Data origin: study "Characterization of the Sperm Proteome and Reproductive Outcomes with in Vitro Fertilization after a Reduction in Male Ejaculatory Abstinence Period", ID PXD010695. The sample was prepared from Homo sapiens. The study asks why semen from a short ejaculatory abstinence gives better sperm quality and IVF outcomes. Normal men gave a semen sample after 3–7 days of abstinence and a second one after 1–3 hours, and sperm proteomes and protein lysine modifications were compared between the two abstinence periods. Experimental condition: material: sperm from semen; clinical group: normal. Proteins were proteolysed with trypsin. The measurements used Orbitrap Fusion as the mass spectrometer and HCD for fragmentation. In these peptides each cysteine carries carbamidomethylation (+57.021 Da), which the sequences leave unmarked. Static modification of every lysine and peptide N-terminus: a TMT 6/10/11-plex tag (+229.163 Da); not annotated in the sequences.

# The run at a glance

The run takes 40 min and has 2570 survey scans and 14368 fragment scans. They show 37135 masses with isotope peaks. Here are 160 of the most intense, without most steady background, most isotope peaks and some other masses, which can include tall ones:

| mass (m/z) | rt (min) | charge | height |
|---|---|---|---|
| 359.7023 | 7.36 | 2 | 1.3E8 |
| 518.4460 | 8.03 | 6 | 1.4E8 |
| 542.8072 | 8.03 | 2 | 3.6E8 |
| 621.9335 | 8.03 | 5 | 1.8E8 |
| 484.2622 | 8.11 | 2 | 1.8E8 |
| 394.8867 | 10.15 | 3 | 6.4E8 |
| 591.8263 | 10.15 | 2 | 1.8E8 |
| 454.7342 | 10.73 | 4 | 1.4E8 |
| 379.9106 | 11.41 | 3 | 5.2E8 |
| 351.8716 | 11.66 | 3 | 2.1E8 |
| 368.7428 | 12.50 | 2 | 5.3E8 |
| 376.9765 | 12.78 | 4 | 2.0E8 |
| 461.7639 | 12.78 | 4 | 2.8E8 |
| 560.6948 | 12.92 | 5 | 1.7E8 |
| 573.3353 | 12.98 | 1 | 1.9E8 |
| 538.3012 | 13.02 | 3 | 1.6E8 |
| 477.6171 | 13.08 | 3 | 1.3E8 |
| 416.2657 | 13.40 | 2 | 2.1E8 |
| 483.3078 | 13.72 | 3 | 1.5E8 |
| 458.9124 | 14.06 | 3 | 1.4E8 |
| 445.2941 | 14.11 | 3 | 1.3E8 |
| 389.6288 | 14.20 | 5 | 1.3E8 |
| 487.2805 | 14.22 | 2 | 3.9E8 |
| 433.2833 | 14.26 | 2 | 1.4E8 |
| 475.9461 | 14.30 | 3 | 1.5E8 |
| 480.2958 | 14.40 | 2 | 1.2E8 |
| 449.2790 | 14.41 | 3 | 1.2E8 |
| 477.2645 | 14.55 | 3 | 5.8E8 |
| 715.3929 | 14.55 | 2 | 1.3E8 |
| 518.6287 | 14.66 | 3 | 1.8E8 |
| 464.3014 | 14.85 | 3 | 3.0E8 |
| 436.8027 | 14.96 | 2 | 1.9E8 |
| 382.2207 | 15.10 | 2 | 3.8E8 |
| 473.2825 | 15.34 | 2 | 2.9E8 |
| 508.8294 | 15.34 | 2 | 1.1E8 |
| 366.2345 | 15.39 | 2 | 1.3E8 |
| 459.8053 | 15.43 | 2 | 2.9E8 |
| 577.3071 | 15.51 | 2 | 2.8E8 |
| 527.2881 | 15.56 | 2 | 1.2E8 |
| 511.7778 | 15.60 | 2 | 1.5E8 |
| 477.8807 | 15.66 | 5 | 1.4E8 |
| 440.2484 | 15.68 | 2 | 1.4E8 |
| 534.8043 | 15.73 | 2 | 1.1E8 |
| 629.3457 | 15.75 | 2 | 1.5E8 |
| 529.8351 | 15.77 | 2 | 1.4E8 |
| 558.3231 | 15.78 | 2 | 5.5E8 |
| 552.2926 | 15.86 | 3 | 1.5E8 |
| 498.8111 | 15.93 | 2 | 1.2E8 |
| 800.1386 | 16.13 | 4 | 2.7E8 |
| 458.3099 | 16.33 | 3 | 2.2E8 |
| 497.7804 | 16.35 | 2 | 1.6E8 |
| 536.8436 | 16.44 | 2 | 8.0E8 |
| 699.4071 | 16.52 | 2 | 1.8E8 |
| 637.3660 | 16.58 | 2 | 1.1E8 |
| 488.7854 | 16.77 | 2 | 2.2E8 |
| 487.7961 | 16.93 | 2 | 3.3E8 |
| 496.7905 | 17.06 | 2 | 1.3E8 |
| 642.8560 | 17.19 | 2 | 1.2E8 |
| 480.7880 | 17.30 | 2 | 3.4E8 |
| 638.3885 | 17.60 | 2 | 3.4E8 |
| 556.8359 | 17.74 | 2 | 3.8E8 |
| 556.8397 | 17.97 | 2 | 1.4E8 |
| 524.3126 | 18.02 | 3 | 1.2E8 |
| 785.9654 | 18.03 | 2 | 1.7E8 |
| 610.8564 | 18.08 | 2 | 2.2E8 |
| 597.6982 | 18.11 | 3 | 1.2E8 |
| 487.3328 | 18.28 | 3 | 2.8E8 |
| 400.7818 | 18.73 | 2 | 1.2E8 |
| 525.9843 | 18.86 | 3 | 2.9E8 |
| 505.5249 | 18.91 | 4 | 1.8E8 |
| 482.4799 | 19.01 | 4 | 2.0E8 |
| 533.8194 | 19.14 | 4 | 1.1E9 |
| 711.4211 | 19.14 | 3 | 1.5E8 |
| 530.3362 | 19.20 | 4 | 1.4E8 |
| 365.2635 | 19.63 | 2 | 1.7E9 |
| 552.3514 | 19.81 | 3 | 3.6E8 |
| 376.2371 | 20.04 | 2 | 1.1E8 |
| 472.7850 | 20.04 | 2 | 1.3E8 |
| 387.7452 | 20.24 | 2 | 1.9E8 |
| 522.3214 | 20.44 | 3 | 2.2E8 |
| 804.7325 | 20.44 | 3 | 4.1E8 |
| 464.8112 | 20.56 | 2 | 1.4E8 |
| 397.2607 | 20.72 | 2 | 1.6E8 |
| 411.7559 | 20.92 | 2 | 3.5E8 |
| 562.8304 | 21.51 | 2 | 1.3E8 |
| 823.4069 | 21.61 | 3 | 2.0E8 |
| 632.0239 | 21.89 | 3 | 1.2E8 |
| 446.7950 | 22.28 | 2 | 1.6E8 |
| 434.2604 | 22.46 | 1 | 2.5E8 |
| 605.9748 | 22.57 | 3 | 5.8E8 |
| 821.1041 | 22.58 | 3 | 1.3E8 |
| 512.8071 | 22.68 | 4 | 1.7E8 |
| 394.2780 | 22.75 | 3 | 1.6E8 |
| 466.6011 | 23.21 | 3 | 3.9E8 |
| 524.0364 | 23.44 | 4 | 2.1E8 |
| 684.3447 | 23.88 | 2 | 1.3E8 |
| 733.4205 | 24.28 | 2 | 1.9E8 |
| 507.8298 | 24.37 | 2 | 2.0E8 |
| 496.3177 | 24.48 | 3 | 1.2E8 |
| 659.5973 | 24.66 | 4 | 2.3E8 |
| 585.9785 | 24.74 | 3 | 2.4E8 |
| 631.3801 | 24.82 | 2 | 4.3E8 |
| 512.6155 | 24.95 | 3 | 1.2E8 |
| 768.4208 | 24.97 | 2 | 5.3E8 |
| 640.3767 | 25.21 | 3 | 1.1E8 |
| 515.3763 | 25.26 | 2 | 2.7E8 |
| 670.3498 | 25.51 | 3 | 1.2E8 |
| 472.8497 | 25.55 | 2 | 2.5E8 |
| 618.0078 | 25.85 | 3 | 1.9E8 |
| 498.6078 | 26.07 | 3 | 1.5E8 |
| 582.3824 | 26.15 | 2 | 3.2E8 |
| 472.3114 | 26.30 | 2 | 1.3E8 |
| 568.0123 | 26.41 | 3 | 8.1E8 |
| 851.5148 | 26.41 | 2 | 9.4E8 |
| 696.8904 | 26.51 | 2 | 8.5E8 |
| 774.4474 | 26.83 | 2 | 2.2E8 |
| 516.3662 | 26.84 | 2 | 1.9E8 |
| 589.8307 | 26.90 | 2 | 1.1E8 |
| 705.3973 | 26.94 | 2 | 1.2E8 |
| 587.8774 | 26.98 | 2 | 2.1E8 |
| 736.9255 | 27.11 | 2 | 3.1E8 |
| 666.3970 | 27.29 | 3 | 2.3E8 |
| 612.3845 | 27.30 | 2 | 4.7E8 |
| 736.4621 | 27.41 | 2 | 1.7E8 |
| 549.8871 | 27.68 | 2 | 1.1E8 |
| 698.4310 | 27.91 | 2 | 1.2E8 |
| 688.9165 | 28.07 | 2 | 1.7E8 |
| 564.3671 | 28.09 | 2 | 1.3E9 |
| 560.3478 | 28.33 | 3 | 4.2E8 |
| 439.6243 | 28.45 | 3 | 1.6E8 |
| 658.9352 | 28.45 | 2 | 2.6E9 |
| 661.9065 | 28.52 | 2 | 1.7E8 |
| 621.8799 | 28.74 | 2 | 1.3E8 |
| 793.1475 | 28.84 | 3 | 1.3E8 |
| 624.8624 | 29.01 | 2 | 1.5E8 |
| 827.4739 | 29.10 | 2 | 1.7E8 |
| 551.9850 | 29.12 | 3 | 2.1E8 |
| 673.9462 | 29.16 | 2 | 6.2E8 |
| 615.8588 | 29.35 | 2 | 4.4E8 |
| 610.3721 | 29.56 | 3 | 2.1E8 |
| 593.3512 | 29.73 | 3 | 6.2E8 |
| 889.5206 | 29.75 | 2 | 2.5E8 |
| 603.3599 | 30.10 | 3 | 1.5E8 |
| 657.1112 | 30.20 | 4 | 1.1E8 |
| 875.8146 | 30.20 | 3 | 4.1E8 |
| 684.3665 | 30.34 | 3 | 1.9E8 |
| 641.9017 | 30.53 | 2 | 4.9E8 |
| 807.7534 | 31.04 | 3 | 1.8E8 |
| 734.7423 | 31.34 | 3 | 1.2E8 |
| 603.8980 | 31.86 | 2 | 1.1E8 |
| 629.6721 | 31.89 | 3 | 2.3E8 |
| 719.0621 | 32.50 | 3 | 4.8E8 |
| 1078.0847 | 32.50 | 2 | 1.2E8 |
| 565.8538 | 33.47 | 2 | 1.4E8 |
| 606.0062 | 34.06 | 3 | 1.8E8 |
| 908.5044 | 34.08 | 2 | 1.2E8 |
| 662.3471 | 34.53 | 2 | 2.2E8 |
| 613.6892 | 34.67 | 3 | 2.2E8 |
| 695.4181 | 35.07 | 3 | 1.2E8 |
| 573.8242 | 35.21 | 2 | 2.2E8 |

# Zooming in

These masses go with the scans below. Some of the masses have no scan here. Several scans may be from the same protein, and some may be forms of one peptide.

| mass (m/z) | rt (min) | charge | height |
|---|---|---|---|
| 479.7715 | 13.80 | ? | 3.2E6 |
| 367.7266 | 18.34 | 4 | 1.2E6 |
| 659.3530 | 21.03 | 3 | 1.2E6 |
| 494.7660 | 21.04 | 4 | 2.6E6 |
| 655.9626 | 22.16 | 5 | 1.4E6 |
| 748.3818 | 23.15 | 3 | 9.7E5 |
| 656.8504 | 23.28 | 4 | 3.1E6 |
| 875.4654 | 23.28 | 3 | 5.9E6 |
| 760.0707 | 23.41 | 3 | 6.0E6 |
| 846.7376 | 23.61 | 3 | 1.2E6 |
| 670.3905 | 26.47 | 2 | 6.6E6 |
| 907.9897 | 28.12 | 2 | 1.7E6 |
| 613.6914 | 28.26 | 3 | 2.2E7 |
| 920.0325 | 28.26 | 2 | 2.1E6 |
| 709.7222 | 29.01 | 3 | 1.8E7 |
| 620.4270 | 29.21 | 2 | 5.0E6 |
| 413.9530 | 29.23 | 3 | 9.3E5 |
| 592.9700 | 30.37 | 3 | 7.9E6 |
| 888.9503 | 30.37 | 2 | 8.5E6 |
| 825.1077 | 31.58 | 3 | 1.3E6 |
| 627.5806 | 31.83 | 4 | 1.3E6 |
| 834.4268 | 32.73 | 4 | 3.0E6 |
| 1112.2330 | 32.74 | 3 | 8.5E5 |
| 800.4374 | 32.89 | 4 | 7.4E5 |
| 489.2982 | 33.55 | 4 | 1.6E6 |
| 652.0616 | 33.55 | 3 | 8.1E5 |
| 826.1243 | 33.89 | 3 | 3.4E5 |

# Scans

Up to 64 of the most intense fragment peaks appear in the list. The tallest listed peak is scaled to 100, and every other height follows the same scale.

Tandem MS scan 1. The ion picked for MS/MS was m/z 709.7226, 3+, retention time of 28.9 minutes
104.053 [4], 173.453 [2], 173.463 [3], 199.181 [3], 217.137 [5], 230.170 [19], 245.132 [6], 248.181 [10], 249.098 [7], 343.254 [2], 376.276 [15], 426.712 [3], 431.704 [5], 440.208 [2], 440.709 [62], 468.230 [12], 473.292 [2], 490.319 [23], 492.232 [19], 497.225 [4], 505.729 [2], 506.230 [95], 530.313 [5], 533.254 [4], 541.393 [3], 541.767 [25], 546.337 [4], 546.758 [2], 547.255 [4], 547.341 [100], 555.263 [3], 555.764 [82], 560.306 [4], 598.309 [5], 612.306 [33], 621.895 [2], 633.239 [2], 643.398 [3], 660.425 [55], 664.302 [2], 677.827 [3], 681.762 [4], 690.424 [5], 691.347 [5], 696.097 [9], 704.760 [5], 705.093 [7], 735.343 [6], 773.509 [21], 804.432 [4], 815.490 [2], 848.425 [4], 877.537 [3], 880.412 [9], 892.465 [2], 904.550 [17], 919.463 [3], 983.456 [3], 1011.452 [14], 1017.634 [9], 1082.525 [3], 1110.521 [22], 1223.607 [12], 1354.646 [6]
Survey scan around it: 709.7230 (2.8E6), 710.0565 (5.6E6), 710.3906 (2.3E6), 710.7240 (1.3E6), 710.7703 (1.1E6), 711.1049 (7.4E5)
Candidates, best first:
- Q(-17.03)HSNSNMVIMLIGNK	unlikely
- QHSN(-17.03)SNMVIMLIGNK	unlikely
- QHSNSN(-17.03)MVIMLIGNK	unlikely
Fragment assignments for the first candidate: y1 376.276 | y2 490.319 | y3 547.341 | y4 660.425 | y5 773.509 | y6 904.550 | y7 1017.634 | b6 880.412 | b6^2 440.709 | b7 1011.452 | b7^2 506.230 | b8 1110.521 | b8^2 555.764 | b9 1223.607 | b9^2 612.306 | b10 1354.646 | b10^2 677.827 | y2-NH3 473.292 | y3-NH3 530.313 | y4-NH3 643.398 | b6-H2O^2 431.704 | b7-H2O^2 497.225 | b8-H2O^2 546.758 | b8-NH3^2 547.255 | a7 983.456 | a8 1082.525 | int. IM-CO 217.137 | int. IM 245.132 | imm. M 104.053 | intact tag 230.170

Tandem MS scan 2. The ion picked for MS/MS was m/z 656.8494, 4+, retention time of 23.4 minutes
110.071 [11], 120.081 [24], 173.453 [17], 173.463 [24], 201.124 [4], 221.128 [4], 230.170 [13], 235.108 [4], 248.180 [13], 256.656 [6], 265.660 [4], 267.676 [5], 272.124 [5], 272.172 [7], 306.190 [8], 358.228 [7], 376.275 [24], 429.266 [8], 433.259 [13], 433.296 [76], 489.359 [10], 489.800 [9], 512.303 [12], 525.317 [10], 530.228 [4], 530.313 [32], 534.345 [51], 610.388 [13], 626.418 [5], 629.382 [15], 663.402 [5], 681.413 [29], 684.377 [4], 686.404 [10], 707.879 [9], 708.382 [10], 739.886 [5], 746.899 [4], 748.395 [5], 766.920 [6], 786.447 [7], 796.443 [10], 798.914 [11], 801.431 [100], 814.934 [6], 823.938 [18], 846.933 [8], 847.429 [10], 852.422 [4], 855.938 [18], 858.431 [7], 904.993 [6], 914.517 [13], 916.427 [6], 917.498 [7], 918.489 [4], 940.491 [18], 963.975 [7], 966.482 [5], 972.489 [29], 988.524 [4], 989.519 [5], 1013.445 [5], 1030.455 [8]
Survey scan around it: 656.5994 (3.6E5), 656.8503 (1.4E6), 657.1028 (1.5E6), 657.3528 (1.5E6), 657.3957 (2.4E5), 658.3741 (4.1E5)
Candidates, best first:
- QATVGDINTERPGM(+15.99)LDFTGK	confident
Fragment assignments: y1 376.275 | y2 433.296 | y3 534.345 | y3^2 267.676 | y4 681.413 | y5 796.443 | y11^2 748.395 | y12^2 798.914 | y13^2 855.938 | b1 358.228 | b2 429.266 | b3 530.313 | b4 629.382 | b5 686.404 | b6 801.431 | b7 914.517 | b11^2 707.879 | b14^2 858.431 | b16^2 972.489 | y4-H2O 663.402 | y11-NH3^2 739.886 | y12-CH4SO^2 766.920 | y13-CH4SO^2 823.938 | y13-H2O^2 846.933 | y13-NH3^2 847.429 | b3-H2O 512.303 | b16-NH3^2 963.975 | int. TV 201.124 | int. VGD 272.124 | int. PGM(+15.99)LD 530.228 | imm. F 120.081 | intact tag 230.170 | b11^2+i 708.382

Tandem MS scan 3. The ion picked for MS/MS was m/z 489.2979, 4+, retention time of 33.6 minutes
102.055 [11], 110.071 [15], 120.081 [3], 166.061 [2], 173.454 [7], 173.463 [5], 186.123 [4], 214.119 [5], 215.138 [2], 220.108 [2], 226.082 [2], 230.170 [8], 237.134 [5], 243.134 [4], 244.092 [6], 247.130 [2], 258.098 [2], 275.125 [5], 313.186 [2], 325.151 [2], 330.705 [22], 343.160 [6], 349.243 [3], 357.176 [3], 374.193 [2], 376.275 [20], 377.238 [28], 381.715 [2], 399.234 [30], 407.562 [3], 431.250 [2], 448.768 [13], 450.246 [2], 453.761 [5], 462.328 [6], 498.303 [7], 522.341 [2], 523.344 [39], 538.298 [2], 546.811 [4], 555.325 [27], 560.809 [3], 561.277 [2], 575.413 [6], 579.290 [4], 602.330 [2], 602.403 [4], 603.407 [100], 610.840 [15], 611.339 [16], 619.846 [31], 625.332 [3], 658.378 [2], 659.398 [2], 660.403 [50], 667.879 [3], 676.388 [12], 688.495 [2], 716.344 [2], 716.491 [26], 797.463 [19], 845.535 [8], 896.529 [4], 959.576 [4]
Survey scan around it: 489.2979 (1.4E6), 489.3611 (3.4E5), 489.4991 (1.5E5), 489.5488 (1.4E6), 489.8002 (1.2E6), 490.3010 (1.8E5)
Candidates, best first:
- FLLLENVVHHFK	confident
Fragment assignments: y1 376.275 | y2 523.344 | y3 660.403 | y3^2 330.705 | y4 797.463 | y4^2 399.234 | y5 896.529 | y5^2 448.768 | y6^2 498.303 | y7^2 555.325 | y8^2 619.846 | y9^2 676.388 | b1 377.238 | b3 603.407 | b4 716.491 | b5 845.535 | b6 959.576 | y7-NH3^2 546.811 | y8-H2O^2 610.840 | y8-NH3^2 611.339 | y9-NH3^2 667.879 | a1 349.243 | a2 462.328 | a3 575.413 | a4 688.495 | int. NV-CO 186.123 | int. NV 214.119 | int. LE-CO 215.138 | int. EN-H2O 226.082 | int. VH 237.134 | int. LE 243.134 | int. EN 244.092 | int. HH-CO 247.130 | int. HH 275.125 | int. NVV 313.186 | int. ENV-H2O 325.151 | int. ENV 343.160 | int. LEN 357.176 | int. VHH 374.193 | int. NVVH 450.246 | imm. E 102.055 | imm. H 110.071 | imm. F 120.081 | intact tag 230.170

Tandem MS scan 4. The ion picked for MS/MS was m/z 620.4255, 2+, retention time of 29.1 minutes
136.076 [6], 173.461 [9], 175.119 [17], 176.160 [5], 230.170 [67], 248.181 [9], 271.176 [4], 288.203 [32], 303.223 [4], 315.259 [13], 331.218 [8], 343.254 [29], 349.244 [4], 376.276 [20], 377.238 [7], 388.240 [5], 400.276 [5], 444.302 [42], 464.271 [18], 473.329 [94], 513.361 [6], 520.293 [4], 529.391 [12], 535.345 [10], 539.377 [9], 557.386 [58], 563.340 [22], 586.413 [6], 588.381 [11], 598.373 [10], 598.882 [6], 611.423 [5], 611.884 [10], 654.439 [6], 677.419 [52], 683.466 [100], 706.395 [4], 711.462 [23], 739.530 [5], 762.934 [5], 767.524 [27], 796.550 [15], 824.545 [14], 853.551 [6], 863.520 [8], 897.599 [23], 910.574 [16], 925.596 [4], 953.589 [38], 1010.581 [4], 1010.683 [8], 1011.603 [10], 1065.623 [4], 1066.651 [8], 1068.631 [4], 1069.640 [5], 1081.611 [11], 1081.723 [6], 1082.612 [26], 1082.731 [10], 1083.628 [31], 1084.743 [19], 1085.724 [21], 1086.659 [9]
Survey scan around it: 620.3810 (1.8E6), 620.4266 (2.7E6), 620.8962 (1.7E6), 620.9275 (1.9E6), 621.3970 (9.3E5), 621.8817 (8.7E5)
Candidates, best first:
- LTLPLPK	probable
Fragment assignments: y1 376.276 | y2 473.329 | y3 586.413 | y4 683.466 | y5 796.550 | y6 897.599 | b1 343.254 | b2 444.302 | b3 557.386 | b4 654.439 | b5 767.524 | b3-H2O 539.377 | a1 315.259 | a3 529.391 | a5 739.530 | parent-H2O^2 611.423 | intact tag 230.170

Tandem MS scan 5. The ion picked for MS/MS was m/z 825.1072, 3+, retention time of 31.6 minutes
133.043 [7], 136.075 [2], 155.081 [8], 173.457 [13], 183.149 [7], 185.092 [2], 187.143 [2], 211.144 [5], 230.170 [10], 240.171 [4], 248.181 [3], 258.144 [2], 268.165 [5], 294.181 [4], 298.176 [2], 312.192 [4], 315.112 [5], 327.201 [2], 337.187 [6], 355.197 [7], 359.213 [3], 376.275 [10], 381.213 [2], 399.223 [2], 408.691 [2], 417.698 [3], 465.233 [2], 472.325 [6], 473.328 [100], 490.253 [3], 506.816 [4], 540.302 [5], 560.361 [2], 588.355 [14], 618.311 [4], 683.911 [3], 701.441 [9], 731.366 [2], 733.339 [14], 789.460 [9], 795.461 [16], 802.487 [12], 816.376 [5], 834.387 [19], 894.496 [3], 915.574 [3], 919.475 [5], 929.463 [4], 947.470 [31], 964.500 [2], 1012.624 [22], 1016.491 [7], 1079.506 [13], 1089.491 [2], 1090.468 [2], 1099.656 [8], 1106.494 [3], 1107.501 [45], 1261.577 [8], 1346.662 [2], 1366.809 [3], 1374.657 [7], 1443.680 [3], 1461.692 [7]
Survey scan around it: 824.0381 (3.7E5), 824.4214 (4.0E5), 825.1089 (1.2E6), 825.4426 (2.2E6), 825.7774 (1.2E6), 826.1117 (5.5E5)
Candidates, best first:
- EMQDTLCPGLSPLTLDPK	confident
Fragment assignments: y1 376.275 | y2 473.328 | y3 588.355 | y4 701.441 | y5 802.487 | y6 915.574 | y7 1012.624 | y7^2 506.816 | y8 1099.656 | y11 1366.809 | y11^2 683.911 | b1 359.213 | b2 490.253 | b3 618.311 | b4 733.339 | b5 834.387 | b6 947.470 | b7 1107.501 | b9 1261.577 | b10 1374.657 | b11 1461.692 | b5-H2O 816.376 | b6-H2O 929.463 | b7-H2O 1089.491 | b7-NH3 1090.468 | b11-H2O 1443.680 | a6 919.475 | a7 1079.506 | a10 1346.662 | int. PG 155.081 | int. PL-CO 183.149 | int. SP 185.092 | int. PL 211.144 | int. GLS 258.144 | int. PGL 268.165 | int. PLT-H2O 294.181 | int. LSP 298.176 | int. PLT 312.192 | int. CPG 315.112 | int. PGLS 355.197 | int. SPLT 399.223 | int. PLTLD 540.302 | imm. C(cam) 133.043 | intact tag 230.170

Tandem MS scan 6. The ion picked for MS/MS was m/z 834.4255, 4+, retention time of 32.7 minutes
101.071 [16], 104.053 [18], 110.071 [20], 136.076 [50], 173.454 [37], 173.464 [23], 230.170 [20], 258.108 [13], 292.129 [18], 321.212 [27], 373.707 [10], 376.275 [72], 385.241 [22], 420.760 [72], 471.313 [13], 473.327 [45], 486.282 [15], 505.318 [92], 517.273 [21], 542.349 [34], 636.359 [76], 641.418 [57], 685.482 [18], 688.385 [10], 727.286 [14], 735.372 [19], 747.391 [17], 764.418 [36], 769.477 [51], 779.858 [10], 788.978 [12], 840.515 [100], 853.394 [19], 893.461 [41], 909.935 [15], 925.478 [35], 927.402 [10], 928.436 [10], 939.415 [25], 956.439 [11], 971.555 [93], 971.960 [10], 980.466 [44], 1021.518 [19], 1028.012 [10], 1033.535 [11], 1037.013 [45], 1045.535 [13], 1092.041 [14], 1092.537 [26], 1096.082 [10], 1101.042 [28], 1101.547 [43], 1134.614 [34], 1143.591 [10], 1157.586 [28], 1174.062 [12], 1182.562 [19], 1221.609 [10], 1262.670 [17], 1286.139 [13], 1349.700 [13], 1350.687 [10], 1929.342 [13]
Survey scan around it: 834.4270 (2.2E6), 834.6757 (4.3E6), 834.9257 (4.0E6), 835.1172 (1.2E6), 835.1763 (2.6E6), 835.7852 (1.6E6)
Candidates, best first:
- LQAVQAMYQISQEEHSQLQEQMEK	confident
Fragment assignments: y1 376.275 | y2 505.318 | y3 636.359 | y4 764.418 | y5 893.461 | y6 1021.518 | y9 1349.700 | y14^2 980.466 | y17^2 1182.562 | b2 471.313 | b3 542.349 | b4 641.418 | b5 769.477 | b6 840.515 | b7 971.555 | b8 1134.614 | b9 1262.670 | b16^2 1037.013 | b17^2 1101.042 | b18^2 1157.586 | b19^2 1221.609 | b20^2 1286.139 | y4-NH3 747.391 | y4-H2O^2 373.707 | y10-NH3^2 735.372 | y13-NH3^2 928.436 | y14-NH3^2 971.960 | y17-NH3^2 1174.062 | b16-H2O^2 1028.012 | b17-H2O^2 1092.041 | b17-NH3^2 1092.537 | int. QE 258.108 | int. YQ 292.129 | imm. Q 101.071 | imm. M 104.053 | imm. H 110.071 | imm. Y 136.076 | intact tag 230.170 | b17^2+i 1101.547

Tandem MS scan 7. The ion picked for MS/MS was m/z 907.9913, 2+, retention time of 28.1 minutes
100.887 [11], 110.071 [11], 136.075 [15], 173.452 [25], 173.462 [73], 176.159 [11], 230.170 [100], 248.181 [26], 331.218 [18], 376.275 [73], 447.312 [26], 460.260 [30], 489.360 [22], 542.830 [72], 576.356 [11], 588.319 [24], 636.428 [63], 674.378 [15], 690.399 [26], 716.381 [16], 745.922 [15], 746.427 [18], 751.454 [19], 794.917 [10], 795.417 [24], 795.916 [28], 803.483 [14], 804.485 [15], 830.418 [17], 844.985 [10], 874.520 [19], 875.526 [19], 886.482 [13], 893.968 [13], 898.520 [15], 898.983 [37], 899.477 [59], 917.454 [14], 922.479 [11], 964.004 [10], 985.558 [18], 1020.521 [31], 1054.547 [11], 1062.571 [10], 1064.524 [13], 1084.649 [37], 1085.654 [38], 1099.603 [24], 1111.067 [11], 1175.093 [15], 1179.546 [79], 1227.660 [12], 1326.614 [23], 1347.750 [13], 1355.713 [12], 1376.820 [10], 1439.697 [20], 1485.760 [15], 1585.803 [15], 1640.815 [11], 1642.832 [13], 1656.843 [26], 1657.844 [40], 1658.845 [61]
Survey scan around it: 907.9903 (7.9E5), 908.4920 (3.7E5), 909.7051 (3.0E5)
Candidates, best first:
- TEQQNSFDFLK	confident
Fragment assignments: y1 376.275 | y2 489.360 | y3 636.428 | y4 751.454 | y5 898.520 | y6 985.558 | y7 1099.603 | y8 1227.660 | y9 1355.713 | b1 331.218 | b2 460.260 | b3 588.319 | b4 716.381 | b5 830.418 | b6 917.454 | b7 1064.524 | b8 1179.546 | b9 1326.614 | b10 1439.697 | parent-H2O^2 898.983 | parent-NH3^2 899.477 | intact tag 230.170

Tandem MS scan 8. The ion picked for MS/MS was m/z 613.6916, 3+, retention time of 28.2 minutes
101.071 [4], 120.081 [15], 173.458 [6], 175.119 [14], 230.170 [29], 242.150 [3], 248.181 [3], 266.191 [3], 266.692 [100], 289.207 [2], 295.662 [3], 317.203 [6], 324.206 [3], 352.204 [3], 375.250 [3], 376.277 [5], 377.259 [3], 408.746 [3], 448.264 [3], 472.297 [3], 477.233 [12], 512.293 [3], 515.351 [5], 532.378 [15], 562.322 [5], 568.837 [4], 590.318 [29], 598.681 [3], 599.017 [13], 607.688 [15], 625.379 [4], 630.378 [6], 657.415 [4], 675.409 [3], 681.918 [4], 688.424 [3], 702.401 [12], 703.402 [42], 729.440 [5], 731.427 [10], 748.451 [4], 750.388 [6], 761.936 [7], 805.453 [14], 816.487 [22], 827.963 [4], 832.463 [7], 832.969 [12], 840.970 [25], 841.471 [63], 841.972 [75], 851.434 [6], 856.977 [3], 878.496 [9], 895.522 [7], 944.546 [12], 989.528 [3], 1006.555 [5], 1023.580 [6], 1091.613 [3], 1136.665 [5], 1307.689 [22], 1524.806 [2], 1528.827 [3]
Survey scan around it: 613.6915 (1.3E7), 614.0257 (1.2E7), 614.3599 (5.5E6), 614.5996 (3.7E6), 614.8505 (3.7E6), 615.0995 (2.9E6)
Candidates, best first:
- SCLLLQFTDKR	confident
Fragment assignments: y1 175.119 | y2 532.378 | y2^2 266.692 | y3^2 324.206 | y4 748.451 | y5 895.522 | y5^2 448.264 | y6 1023.580 | y6^2 512.293 | y7 1136.665 | y7^2 568.837 | y8^2 625.379 | y9^2 681.918 | y10^2 761.936 | b1 317.203 | b2 477.233 | b3 590.318 | b4 703.402 | b5 816.487 | b6 944.546 | b7 1091.613 | b9 1307.689 | b10^2 832.969 | y2-NH3 515.351 | y3-NH3 630.378 | y4-NH3 731.427 | y5-NH3 878.496 | y6-NH3 1006.555 | a1 289.207 | a3 562.322 | a4 675.409 | parent-H2O^3 607.688 | int. LQ 242.150 | imm. Q 101.071 | imm. F 120.081 | intact tag 230.170

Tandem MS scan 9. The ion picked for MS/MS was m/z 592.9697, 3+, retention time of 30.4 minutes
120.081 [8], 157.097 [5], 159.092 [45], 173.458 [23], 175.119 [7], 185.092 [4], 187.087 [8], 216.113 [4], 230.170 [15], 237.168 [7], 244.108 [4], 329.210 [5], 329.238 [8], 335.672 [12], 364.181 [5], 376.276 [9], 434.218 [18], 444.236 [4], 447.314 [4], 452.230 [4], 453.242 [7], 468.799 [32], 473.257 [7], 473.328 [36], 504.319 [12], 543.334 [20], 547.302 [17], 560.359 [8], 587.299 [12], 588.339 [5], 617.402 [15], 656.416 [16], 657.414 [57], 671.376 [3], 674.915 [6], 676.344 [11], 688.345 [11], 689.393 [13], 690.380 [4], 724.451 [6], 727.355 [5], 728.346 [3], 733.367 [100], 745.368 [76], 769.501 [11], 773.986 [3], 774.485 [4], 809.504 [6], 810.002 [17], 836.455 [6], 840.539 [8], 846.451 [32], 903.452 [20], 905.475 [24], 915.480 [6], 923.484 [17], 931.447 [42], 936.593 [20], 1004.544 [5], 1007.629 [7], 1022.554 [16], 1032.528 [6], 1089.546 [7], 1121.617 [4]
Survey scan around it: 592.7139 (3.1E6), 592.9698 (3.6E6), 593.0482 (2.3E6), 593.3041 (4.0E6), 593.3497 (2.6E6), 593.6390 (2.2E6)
Candidates, best first:
- DQNTGWIGELGAMR	confident
Fragment assignments: y1 175.119 | y4 434.218 | y5 547.302 | y6 676.344 | y7 733.367 | y8 846.451 | y9 1032.528 | y10 1089.546 | b2 473.257 | b3 587.299 | b4 688.345 | b5 745.368 | b6 931.447 | b5-H2O 727.355 | b5-NH3 728.346 | a6 903.452 | int. GW-CO 216.113 | int. GW 244.108 | imm. W 159.092 | intact tag 230.170
Looks chimeric with: IMNTFSVVPSPK (3+, m/z 593.35): y1 376.276 | y2 473.328 | y3 560.359 | b3 588.339 | y4 657.414 | b5 836.455 | b6 923.484 | b7 1022.554 | b8 1121.617

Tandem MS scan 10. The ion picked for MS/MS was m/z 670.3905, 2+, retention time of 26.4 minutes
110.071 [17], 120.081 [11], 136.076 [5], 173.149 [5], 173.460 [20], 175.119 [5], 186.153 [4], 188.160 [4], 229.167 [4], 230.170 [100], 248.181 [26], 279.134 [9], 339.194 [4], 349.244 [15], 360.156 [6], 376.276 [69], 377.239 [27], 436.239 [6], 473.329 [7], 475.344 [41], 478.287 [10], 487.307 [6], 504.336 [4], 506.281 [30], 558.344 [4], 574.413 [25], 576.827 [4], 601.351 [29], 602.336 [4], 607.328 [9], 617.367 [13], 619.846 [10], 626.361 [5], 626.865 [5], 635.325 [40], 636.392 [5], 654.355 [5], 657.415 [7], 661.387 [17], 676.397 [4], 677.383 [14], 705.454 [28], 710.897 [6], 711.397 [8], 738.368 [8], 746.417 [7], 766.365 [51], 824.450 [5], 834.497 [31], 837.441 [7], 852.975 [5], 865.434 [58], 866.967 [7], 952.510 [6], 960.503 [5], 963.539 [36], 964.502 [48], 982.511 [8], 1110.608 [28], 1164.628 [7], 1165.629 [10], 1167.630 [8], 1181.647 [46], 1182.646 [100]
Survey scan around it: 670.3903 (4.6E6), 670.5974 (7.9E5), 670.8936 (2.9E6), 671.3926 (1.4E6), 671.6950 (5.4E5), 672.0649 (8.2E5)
Candidates, best first:
- FEEMVVK	confident
Fragment assignments: y1 376.276 | y2 475.344 | y3 574.413 | y4 705.454 | y5 834.497 | y6 963.539 | b1 377.239 | b2 506.281 | b3 635.325 | b4 766.365 | b5 865.434 | b6 964.502 | a1 349.244 | a2 478.287 | a3 607.328 | a4 738.368 | a5 837.441 | parent-H2O^2 661.387 | int. EMV 360.156 | imm. F 120.081 | intact tag 230.170

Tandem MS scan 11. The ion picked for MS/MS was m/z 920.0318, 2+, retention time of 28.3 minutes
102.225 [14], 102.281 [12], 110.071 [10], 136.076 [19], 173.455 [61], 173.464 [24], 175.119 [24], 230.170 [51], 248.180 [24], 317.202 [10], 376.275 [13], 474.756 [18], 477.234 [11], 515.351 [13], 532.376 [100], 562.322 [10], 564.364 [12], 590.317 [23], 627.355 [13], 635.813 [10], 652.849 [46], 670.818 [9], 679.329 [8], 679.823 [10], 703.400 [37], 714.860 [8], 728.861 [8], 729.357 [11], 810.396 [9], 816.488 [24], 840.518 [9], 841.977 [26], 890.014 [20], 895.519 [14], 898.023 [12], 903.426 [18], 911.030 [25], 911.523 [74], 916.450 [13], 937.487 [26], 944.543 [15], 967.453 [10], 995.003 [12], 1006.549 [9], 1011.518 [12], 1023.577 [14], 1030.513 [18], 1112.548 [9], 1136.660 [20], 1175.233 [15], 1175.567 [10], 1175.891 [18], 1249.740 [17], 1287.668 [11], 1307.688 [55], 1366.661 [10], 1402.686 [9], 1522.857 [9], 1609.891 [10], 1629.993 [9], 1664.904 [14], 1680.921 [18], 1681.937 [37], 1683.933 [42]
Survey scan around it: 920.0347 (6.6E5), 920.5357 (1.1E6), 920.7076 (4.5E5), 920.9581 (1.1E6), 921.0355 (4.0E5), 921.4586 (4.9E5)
The same neutral mass as scan 8, in a different charge state and at about the same time. The peaks in common include scan 8's b5, b6, b9, y1, y2, y5, y6 and y7.
Candidates, best first:
- SCLLLQFTDKR	confident
Fragment assignments: y1 175.119 | y2 532.376 | y5 895.519 | y6 1023.577 | y7 1136.660 | y8 1249.740 | y10 1522.857 | b1 317.202 | b2 477.234 | b3 590.317 | b4 703.400 | b5 816.488 | b6 944.543 | b9 1307.688 | y2-NH3 515.351 | y6-NH3 1006.549 | a3 562.322 | parent-H2O^2 911.030 | parent-NH3^2 911.523 | intact tag 230.170

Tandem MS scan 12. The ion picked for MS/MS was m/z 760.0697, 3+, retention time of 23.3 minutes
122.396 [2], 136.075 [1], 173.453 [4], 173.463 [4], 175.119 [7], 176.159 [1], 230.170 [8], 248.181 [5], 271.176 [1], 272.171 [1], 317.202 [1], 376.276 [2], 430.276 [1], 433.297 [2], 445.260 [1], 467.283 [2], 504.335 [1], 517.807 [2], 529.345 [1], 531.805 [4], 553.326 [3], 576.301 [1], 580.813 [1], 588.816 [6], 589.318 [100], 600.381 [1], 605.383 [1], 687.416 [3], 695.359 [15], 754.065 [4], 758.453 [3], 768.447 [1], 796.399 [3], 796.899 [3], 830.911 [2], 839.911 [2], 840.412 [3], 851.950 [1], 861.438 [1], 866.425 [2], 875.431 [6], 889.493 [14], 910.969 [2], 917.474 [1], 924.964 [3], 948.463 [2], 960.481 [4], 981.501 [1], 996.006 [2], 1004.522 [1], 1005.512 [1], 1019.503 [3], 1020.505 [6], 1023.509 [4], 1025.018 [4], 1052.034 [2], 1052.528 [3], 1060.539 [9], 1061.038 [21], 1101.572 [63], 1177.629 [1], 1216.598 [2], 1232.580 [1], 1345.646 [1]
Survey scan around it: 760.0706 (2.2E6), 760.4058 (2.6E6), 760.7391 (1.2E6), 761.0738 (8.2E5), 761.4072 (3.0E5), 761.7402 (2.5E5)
Candidates, best first:
- SQMKEDPDMASAVAAIR	confident
Fragment assignments: y1 175.119 | y4 430.276 | y5 529.345 | y6 600.381 | y7 687.416 | y8 758.453 | y9 889.493 | y10 1004.522 | y11 1101.572 | y12 1216.598 | y13 1345.646 | y14^2 851.950 | y15^2 917.474 | y16^2 981.501 | b1 317.202 | b2 445.260 | b3 576.301 | b4^2 467.283 | b5^2 531.805 | b6 1177.629 | b6^2 589.318 | b8^2 695.359 | b10^2 796.399 | b11^2 839.911 | b12^2 875.431 | b13^2 924.964 | b14^2 960.481 | b15^2 996.006 | y2-NH3 271.176 | b11-H2O^2 830.911 | b12-H2O^2 866.425 | parent-H2O^3 754.065 | intact tag 230.170 | b10^2+i 796.899 | b11^2+i 840.412

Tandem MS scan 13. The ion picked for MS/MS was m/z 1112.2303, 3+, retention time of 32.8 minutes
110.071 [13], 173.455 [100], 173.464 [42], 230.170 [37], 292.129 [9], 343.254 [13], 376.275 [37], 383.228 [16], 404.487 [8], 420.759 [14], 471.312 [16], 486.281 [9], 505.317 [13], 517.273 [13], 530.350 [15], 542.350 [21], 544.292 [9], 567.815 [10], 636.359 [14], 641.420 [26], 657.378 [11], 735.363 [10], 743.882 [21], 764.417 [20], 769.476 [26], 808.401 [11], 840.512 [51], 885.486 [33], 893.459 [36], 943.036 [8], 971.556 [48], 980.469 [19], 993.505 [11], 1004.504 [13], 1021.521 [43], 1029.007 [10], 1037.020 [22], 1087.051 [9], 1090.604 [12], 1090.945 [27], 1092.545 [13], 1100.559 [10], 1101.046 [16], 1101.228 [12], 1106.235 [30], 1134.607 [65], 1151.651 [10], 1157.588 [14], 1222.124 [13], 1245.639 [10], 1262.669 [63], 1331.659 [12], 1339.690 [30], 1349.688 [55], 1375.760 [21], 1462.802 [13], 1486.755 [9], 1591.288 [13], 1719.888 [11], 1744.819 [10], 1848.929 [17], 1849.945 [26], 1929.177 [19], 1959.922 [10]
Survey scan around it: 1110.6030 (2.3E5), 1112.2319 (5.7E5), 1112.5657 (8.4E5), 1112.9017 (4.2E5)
Same neutral mass as scan 6, in a different charge state and at about the same time. Shared peaks include that scan's y1, y2, y3, y4, y5, y6, y9 and y14^2.
Candidates, best first:
- LQAVQAMYQISQEEHSQLQEQMEK	confident
Fragment assignments: y1 376.275 | y2 505.317 | y3 636.359 | y4 764.417 | y5 893.459 | y6 1021.521 | y9 1349.688 | y10 1486.755 | y10^2 743.882 | y11^2 808.401 | y12 1744.819 | y14 1959.922 | y14^2 980.469 | b1 343.254 | b2 471.312 | b3 542.350 | b4 641.420 | b5 769.476 | b6 840.512 | b7 971.556 | b8 1134.607 | b9 1262.669 | b10 1375.760 | b11 1462.802 | b13 1719.888 | b14 1848.929 | b15^2 993.505 | b16^2 1037.020 | b17^2 1101.046 | b18^2 1157.588 | y6-NH3 1004.504 | y10-NH3^2 735.363 | b9-NH3 1245.639 | b17-NH3^2 1092.545 | parent-H2O^3 1106.235 | int. YQ 292.129 | imm. H 110.071 | intact tag 230.170 | b14+i 1849.945
Looks chimeric with: NAELIDPSFQWYGPK (2+, m/z 1112.10): y3 530.350 | b3 544.292 | b4 657.378 | b6 885.486

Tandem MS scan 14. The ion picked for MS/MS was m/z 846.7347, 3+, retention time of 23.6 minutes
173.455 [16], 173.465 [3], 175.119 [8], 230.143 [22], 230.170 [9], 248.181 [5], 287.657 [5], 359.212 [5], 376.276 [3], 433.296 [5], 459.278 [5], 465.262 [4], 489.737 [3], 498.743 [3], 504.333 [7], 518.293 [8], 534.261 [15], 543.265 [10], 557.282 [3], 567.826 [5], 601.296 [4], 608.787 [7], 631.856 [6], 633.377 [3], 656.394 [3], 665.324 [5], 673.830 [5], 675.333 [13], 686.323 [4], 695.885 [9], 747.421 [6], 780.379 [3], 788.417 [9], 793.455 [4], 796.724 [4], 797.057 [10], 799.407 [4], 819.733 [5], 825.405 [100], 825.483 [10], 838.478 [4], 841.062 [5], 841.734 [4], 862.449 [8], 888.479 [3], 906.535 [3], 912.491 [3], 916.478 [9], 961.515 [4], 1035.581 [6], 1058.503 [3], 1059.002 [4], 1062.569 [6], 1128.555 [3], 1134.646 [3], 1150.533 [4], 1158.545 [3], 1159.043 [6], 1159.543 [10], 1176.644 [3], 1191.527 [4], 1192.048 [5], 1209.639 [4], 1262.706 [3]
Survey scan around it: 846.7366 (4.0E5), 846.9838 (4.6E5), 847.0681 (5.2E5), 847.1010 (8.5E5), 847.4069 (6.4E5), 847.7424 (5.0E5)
Candidates, best first:
- EMGQLQM(+15.99)EQCELLEDQRR	confident
Fragment assignments: y1 175.119 | y3 459.278 | y3^2 230.143 | y4^2 287.657 | y7^2 465.262 | y10^2 673.830 | b1 359.212 | b4 675.333 | b5 788.417 | b6 916.478 | y4-NH3 557.282 | y5-NH3 686.323 | y6-NH3 799.407 | y7-NH3 912.491 | b8-CH4SO 1128.555 | a6 888.479 | parent-CH4SO^3 825.405 | parent-NH3^3 841.062 | intact tag 230.170

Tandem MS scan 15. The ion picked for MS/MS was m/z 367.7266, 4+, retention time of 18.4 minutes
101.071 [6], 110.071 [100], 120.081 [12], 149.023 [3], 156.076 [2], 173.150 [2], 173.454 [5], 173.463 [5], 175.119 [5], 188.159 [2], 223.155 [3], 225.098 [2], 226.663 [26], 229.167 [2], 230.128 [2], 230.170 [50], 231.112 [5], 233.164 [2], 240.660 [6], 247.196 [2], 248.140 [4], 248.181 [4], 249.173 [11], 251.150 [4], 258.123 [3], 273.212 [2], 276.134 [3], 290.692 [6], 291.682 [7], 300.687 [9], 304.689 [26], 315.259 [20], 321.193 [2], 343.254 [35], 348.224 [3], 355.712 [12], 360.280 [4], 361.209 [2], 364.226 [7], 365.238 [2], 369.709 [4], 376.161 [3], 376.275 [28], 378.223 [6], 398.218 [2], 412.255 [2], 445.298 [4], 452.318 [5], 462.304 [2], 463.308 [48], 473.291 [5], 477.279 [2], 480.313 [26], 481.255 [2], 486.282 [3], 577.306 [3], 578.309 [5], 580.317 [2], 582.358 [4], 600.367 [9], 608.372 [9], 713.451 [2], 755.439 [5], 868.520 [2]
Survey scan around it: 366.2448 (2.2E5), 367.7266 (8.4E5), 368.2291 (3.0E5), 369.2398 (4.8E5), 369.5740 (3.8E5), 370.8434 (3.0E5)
Candidates, best first:
- LHQFLHSK	confident
Fragment assignments: y1 376.275 | y2 463.308 | y3 600.367 | y3^2 300.687 | y4 713.451 | b1 343.254 | b2 480.313 | b2^2 240.660 | b3 608.372 | b3^2 304.689 | b4 755.439 | b4^2 378.223 | b5 868.520 | y2-H2O 445.298 | y2-H2O^2 223.155 | y3-H2O 582.358 | y3-H2O^2 291.682 | y4-H2O^2 348.224 | y6-NH3^2 486.282 | b2-H2O 462.304 | b4-NH3^2 369.709 | a1 315.259 | a2 452.318 | int. HS 225.098 | int. QF-CO 248.140 | int. LH 251.150 | int. QF 276.134 | int. FLH 398.218 | imm. Q 101.071 | imm. H 110.071 | imm. F 120.081 | intact tag 230.170

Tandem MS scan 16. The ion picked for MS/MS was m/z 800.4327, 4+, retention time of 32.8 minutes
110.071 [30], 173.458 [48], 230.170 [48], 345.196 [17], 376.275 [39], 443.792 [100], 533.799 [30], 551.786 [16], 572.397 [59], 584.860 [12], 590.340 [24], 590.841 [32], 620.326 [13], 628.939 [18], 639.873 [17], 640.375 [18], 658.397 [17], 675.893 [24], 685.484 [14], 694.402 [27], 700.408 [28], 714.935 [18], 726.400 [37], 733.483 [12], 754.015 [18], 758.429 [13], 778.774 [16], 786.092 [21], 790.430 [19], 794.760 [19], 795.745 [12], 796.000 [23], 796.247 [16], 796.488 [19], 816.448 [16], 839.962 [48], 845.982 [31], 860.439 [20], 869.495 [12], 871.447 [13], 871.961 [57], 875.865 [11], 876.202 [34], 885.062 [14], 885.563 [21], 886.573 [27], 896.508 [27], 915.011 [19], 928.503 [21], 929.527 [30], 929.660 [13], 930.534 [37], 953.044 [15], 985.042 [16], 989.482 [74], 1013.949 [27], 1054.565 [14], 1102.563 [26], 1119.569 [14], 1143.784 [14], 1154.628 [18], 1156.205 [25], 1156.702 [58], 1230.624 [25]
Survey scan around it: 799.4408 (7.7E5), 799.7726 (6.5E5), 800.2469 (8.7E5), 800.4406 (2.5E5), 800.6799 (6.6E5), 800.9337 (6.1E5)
Candidates, best first:
- LEDLCELQLLYQGM(+15.99)QEEQKK	confident
Fragment assignments: y1 376.275 | y8^2 726.400 | y9^2 790.430 | y10^2 871.961 | y11^2 928.503 | y12^2 985.042 | b4 700.408 | b5 860.439 | b6 989.482 | b7 1102.563 | b8 1230.624 | y8-CH4SO^2 694.402 | y9-CH4SO^2 758.429 | y10-CH4SO^2 839.962 | y11-CH4SO^2 896.508 | y12-CH4SO^2 953.044 | intact tag 230.170

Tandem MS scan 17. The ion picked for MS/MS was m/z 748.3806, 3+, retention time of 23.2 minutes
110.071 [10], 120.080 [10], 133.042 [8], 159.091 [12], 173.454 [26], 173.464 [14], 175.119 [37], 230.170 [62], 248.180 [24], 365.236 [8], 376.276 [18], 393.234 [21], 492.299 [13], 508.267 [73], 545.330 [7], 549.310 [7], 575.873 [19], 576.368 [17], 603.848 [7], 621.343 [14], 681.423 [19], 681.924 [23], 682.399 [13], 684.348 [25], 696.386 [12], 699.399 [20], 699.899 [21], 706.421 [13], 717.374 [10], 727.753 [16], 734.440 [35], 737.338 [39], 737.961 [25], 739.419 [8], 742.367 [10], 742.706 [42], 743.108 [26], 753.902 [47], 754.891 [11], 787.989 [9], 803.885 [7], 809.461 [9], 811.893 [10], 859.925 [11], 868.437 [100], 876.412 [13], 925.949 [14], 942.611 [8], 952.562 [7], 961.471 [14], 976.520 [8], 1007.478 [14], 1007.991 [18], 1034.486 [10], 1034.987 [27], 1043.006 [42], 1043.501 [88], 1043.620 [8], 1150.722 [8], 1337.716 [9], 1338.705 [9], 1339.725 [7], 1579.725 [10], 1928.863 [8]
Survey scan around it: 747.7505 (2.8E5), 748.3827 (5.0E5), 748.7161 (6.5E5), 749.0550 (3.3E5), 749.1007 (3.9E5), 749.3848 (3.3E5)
Candidates, best first:
- YVENNKNADNDWFR	confident
Fragment assignments: y1 175.119 | y3 508.267 | y5 737.338 | y11^2 811.893 | y12^2 876.412 | y13^2 925.949 | b1 393.234 | b2 492.299 | b3 621.343 | b6^2 603.848 | b8^2 696.386 | b9^2 753.902 | b11^2 868.437 | b12^2 961.471 | b4-H2O 717.374 | b11-NH3^2 859.925 | a1 365.236 | parent-H2O^3 742.367 | parent-NH3^3 742.706 | imm. F 120.080 | imm. W 159.091 | intact tag 230.170

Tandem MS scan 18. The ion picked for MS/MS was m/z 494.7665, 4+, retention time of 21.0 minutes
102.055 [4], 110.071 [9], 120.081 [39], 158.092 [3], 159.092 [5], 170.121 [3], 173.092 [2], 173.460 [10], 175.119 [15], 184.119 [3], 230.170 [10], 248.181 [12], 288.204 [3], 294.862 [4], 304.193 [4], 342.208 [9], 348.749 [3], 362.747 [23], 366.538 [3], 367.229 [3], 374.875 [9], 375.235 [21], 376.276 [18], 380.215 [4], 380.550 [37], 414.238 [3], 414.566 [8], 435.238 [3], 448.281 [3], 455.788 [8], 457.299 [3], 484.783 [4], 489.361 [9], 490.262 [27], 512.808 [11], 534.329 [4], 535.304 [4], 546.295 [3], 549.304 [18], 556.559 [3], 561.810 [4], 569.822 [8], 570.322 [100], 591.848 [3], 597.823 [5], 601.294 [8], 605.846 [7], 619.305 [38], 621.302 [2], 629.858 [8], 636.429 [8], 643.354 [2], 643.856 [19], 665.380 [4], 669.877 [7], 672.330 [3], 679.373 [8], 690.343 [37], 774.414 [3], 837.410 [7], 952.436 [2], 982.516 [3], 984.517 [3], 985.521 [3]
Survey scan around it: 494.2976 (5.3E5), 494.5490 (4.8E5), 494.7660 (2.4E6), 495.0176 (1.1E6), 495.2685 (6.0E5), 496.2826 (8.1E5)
Candidates, best first:
- HKWNDFAEDSLR	confident
Fragment assignments: y1 175.119 | y2 288.204 | y3 375.235 | y4 490.262 | y5 619.305 | y6 690.343 | y7 837.410 | y8 952.436 | b1 367.229 | b1^2 184.119 | b2^2 362.747 | b3^2 455.788 | b3^3 304.193 | b4^2 512.808 | b4^3 342.208 | b5^2 570.322 | b5^3 380.550 | b6^2 643.856 | b7^2 679.373 | y1-NH3 158.092 | y5-H2O 601.294 | y6-H2O 672.330 | b5-NH3^2 561.810 | imm. E 102.055 | imm. H 110.071 | imm. F 120.081 | imm. W 159.092 | intact tag 230.170

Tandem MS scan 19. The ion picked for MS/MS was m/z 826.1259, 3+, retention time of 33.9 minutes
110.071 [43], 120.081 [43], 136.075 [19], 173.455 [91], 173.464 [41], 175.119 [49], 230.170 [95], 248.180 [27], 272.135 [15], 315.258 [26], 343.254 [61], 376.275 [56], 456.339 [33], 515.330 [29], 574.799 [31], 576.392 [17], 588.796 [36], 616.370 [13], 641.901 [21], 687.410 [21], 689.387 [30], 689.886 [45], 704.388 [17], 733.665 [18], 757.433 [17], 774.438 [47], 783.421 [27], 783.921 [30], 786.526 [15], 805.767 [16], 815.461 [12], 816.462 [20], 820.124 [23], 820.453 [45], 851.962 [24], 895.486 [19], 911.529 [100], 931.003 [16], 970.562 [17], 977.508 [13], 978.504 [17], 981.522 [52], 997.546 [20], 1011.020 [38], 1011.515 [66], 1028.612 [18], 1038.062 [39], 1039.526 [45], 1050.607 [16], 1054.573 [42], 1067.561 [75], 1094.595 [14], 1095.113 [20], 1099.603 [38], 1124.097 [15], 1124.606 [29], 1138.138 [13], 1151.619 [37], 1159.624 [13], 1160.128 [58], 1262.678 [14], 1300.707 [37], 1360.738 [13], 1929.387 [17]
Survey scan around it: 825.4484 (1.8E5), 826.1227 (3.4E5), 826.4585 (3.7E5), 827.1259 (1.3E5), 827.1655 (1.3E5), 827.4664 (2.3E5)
Candidates, best first:
- LLCASPVEYFRPGLELLNR	confident
Fragment assignments: y1 175.119 | y4 515.330 | y8 911.529 | y11^2 689.387 | y14^2 851.962 | y15^2 895.486 | y16^2 931.003 | y17^2 1011.020 | y18^2 1067.561 | b1 343.254 | b2 456.339 | b3 616.370 | b4 687.410 | b5 774.438 | b7 970.562 | b8 1099.603 | b9 1262.678 | b11^2 783.421 | b15^2 981.522 | b16^2 1038.062 | b18^2 1151.619 | y2-NH3 272.135 | y9-NH3 1050.607 | y11-NH3 1360.738 | a1 315.258 | parent-H2O^3 820.124 | parent-NH3^3 820.453 | imm. F 120.081 | imm. Y 136.075 | intact tag 230.170 | y11^2+i 689.886 | b11^2+i 783.921 | y17^2+i 1011.515

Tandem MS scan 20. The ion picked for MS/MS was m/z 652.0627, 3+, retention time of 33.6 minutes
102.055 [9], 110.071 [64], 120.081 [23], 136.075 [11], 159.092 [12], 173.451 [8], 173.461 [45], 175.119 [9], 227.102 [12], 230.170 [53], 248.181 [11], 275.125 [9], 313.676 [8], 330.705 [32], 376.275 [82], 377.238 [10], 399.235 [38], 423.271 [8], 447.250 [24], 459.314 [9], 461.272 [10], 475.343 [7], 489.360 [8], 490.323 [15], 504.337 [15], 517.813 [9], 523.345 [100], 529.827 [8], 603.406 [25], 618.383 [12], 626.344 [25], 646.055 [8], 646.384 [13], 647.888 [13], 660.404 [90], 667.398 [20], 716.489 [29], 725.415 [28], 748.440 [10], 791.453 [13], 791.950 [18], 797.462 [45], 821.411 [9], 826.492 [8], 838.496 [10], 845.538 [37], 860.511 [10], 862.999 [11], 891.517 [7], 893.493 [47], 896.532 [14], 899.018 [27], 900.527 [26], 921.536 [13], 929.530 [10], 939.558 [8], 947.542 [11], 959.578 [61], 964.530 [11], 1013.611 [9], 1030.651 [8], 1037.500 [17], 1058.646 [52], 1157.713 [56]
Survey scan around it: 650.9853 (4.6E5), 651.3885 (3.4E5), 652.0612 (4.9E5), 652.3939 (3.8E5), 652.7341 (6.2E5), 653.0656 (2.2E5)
Same neutral mass as scan 3, at another charge and at about the same time. Recurring here: that scan's b6, y1, y2, y3, y3^2, y4, y4^2 and y5.
Candidates, best first:
- FLLLENVVHHFK	confident
Fragment assignments: y1 376.275 | y2 523.345 | y3 660.404 | y3^2 330.705 | y4 797.462 | y4^2 399.235 | y5 896.532 | b1 377.238 | b2 490.323 | b3 603.406 | b4 716.489 | b5 845.538 | b6 959.578 | b7 1058.646 | b8 1157.713 | b9^2 647.888 | a7 1030.651 | parent-H2O^3 646.055 | parent-NH3^3 646.384 | int. HH 275.125 | imm. E 102.055 | imm. H 110.071 | imm. F 120.081 | intact tag 230.170

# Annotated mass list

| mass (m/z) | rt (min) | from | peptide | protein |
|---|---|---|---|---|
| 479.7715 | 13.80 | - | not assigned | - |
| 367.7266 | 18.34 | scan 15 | LHQFLHSK | TRIM69 |
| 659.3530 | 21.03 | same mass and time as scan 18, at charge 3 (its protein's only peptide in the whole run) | HKWNDFAEDSLR | OPA1 (rests on one peptide) |
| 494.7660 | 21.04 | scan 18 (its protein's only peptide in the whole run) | HKWNDFAEDSLR | OPA1 (rests on one peptide) |
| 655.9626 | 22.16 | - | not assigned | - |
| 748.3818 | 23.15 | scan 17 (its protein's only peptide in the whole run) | YVENNKNADNDWFR | UFC1 (rests on one peptide) |
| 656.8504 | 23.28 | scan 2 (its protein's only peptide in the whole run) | QATVGDINTERPGM(+15.99)LDFTGK | DBI (rests on one peptide) |
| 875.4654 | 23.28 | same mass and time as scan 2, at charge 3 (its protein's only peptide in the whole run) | QATVGDINTERPGM(+15.99)LDFTGK | DBI (rests on one peptide) |
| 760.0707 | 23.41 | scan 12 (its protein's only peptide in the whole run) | SQMKEDPDMASAVAAIR | EIF2B1 (rests on one peptide) |
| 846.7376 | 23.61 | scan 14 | EMGQLQM(+15.99)EQCELLEDQRR | CCDC136 |
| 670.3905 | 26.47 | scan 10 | FEEMVVK | CCDC136 |
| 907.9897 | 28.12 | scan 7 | TEQQNSFDFLK | TRIM69 |
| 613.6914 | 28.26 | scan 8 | SCLLLQFTDKR | RAB2A (or a close relative) |
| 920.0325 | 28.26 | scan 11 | SCLLLQFTDKR | RAB2A (or a close relative) |
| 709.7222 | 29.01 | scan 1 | Q(-17.03)HSNSNMVIMLIGNK (only a guess) | RAB2A, if the peptide is right |
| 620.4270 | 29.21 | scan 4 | LTLPLPK | CCDC136 (or a close relative) |
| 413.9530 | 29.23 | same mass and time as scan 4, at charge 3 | LTLPLPK | CCDC136 (or a close relative) |
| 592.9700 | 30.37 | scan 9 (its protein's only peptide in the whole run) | DQNTGWIGELGAMR | IL4I1 (rests on one peptide) |
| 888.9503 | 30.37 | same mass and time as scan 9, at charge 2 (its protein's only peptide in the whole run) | DQNTGWIGELGAMR | IL4I1 (rests on one peptide) |
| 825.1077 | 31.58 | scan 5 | EMQDTLCPGLSPLTLDPK | TRIM69 |
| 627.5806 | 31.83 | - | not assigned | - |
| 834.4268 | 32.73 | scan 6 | LQAVQAMYQISQEEHSQLQEQMEK | CCDC136 |
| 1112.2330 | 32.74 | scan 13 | LQAVQAMYQISQEEHSQLQEQMEK | CCDC136 |
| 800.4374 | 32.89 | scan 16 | LEDLCELQLLYQGM(+15.99)QEEQKK | CCDC136 |
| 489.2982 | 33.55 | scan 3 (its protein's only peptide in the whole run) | FLLLENVVHHFK | IP6K1 (rests on one peptide) |
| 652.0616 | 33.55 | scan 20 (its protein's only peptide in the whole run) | FLLLENVVHHFK | IP6K1 (rests on one peptide) |
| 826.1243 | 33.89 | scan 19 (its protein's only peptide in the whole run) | LLCASPVEYFRPGLELLNR | ANGEL1 (rests on one peptide) |

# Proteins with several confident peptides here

- Scans 4, 6, 10, 13, 14 and 16: 5 peptides of Coiled-coil domain-containing protein 136 (CCDC136, Q96JN2). These scans cover residues 556-573, 588-594, 608-627, 849-855 and 860-883 of its 1154 residues. 1 of the peptides could also come from a close relative.
- Scans 5, 7 and 15: 3 peptides of E3 ubiquitin-protein ligase TRIM69 (TRIM69, Q86WT6). These scans cover residues 210-217, 261-271 and 313-330 of its 500 residues.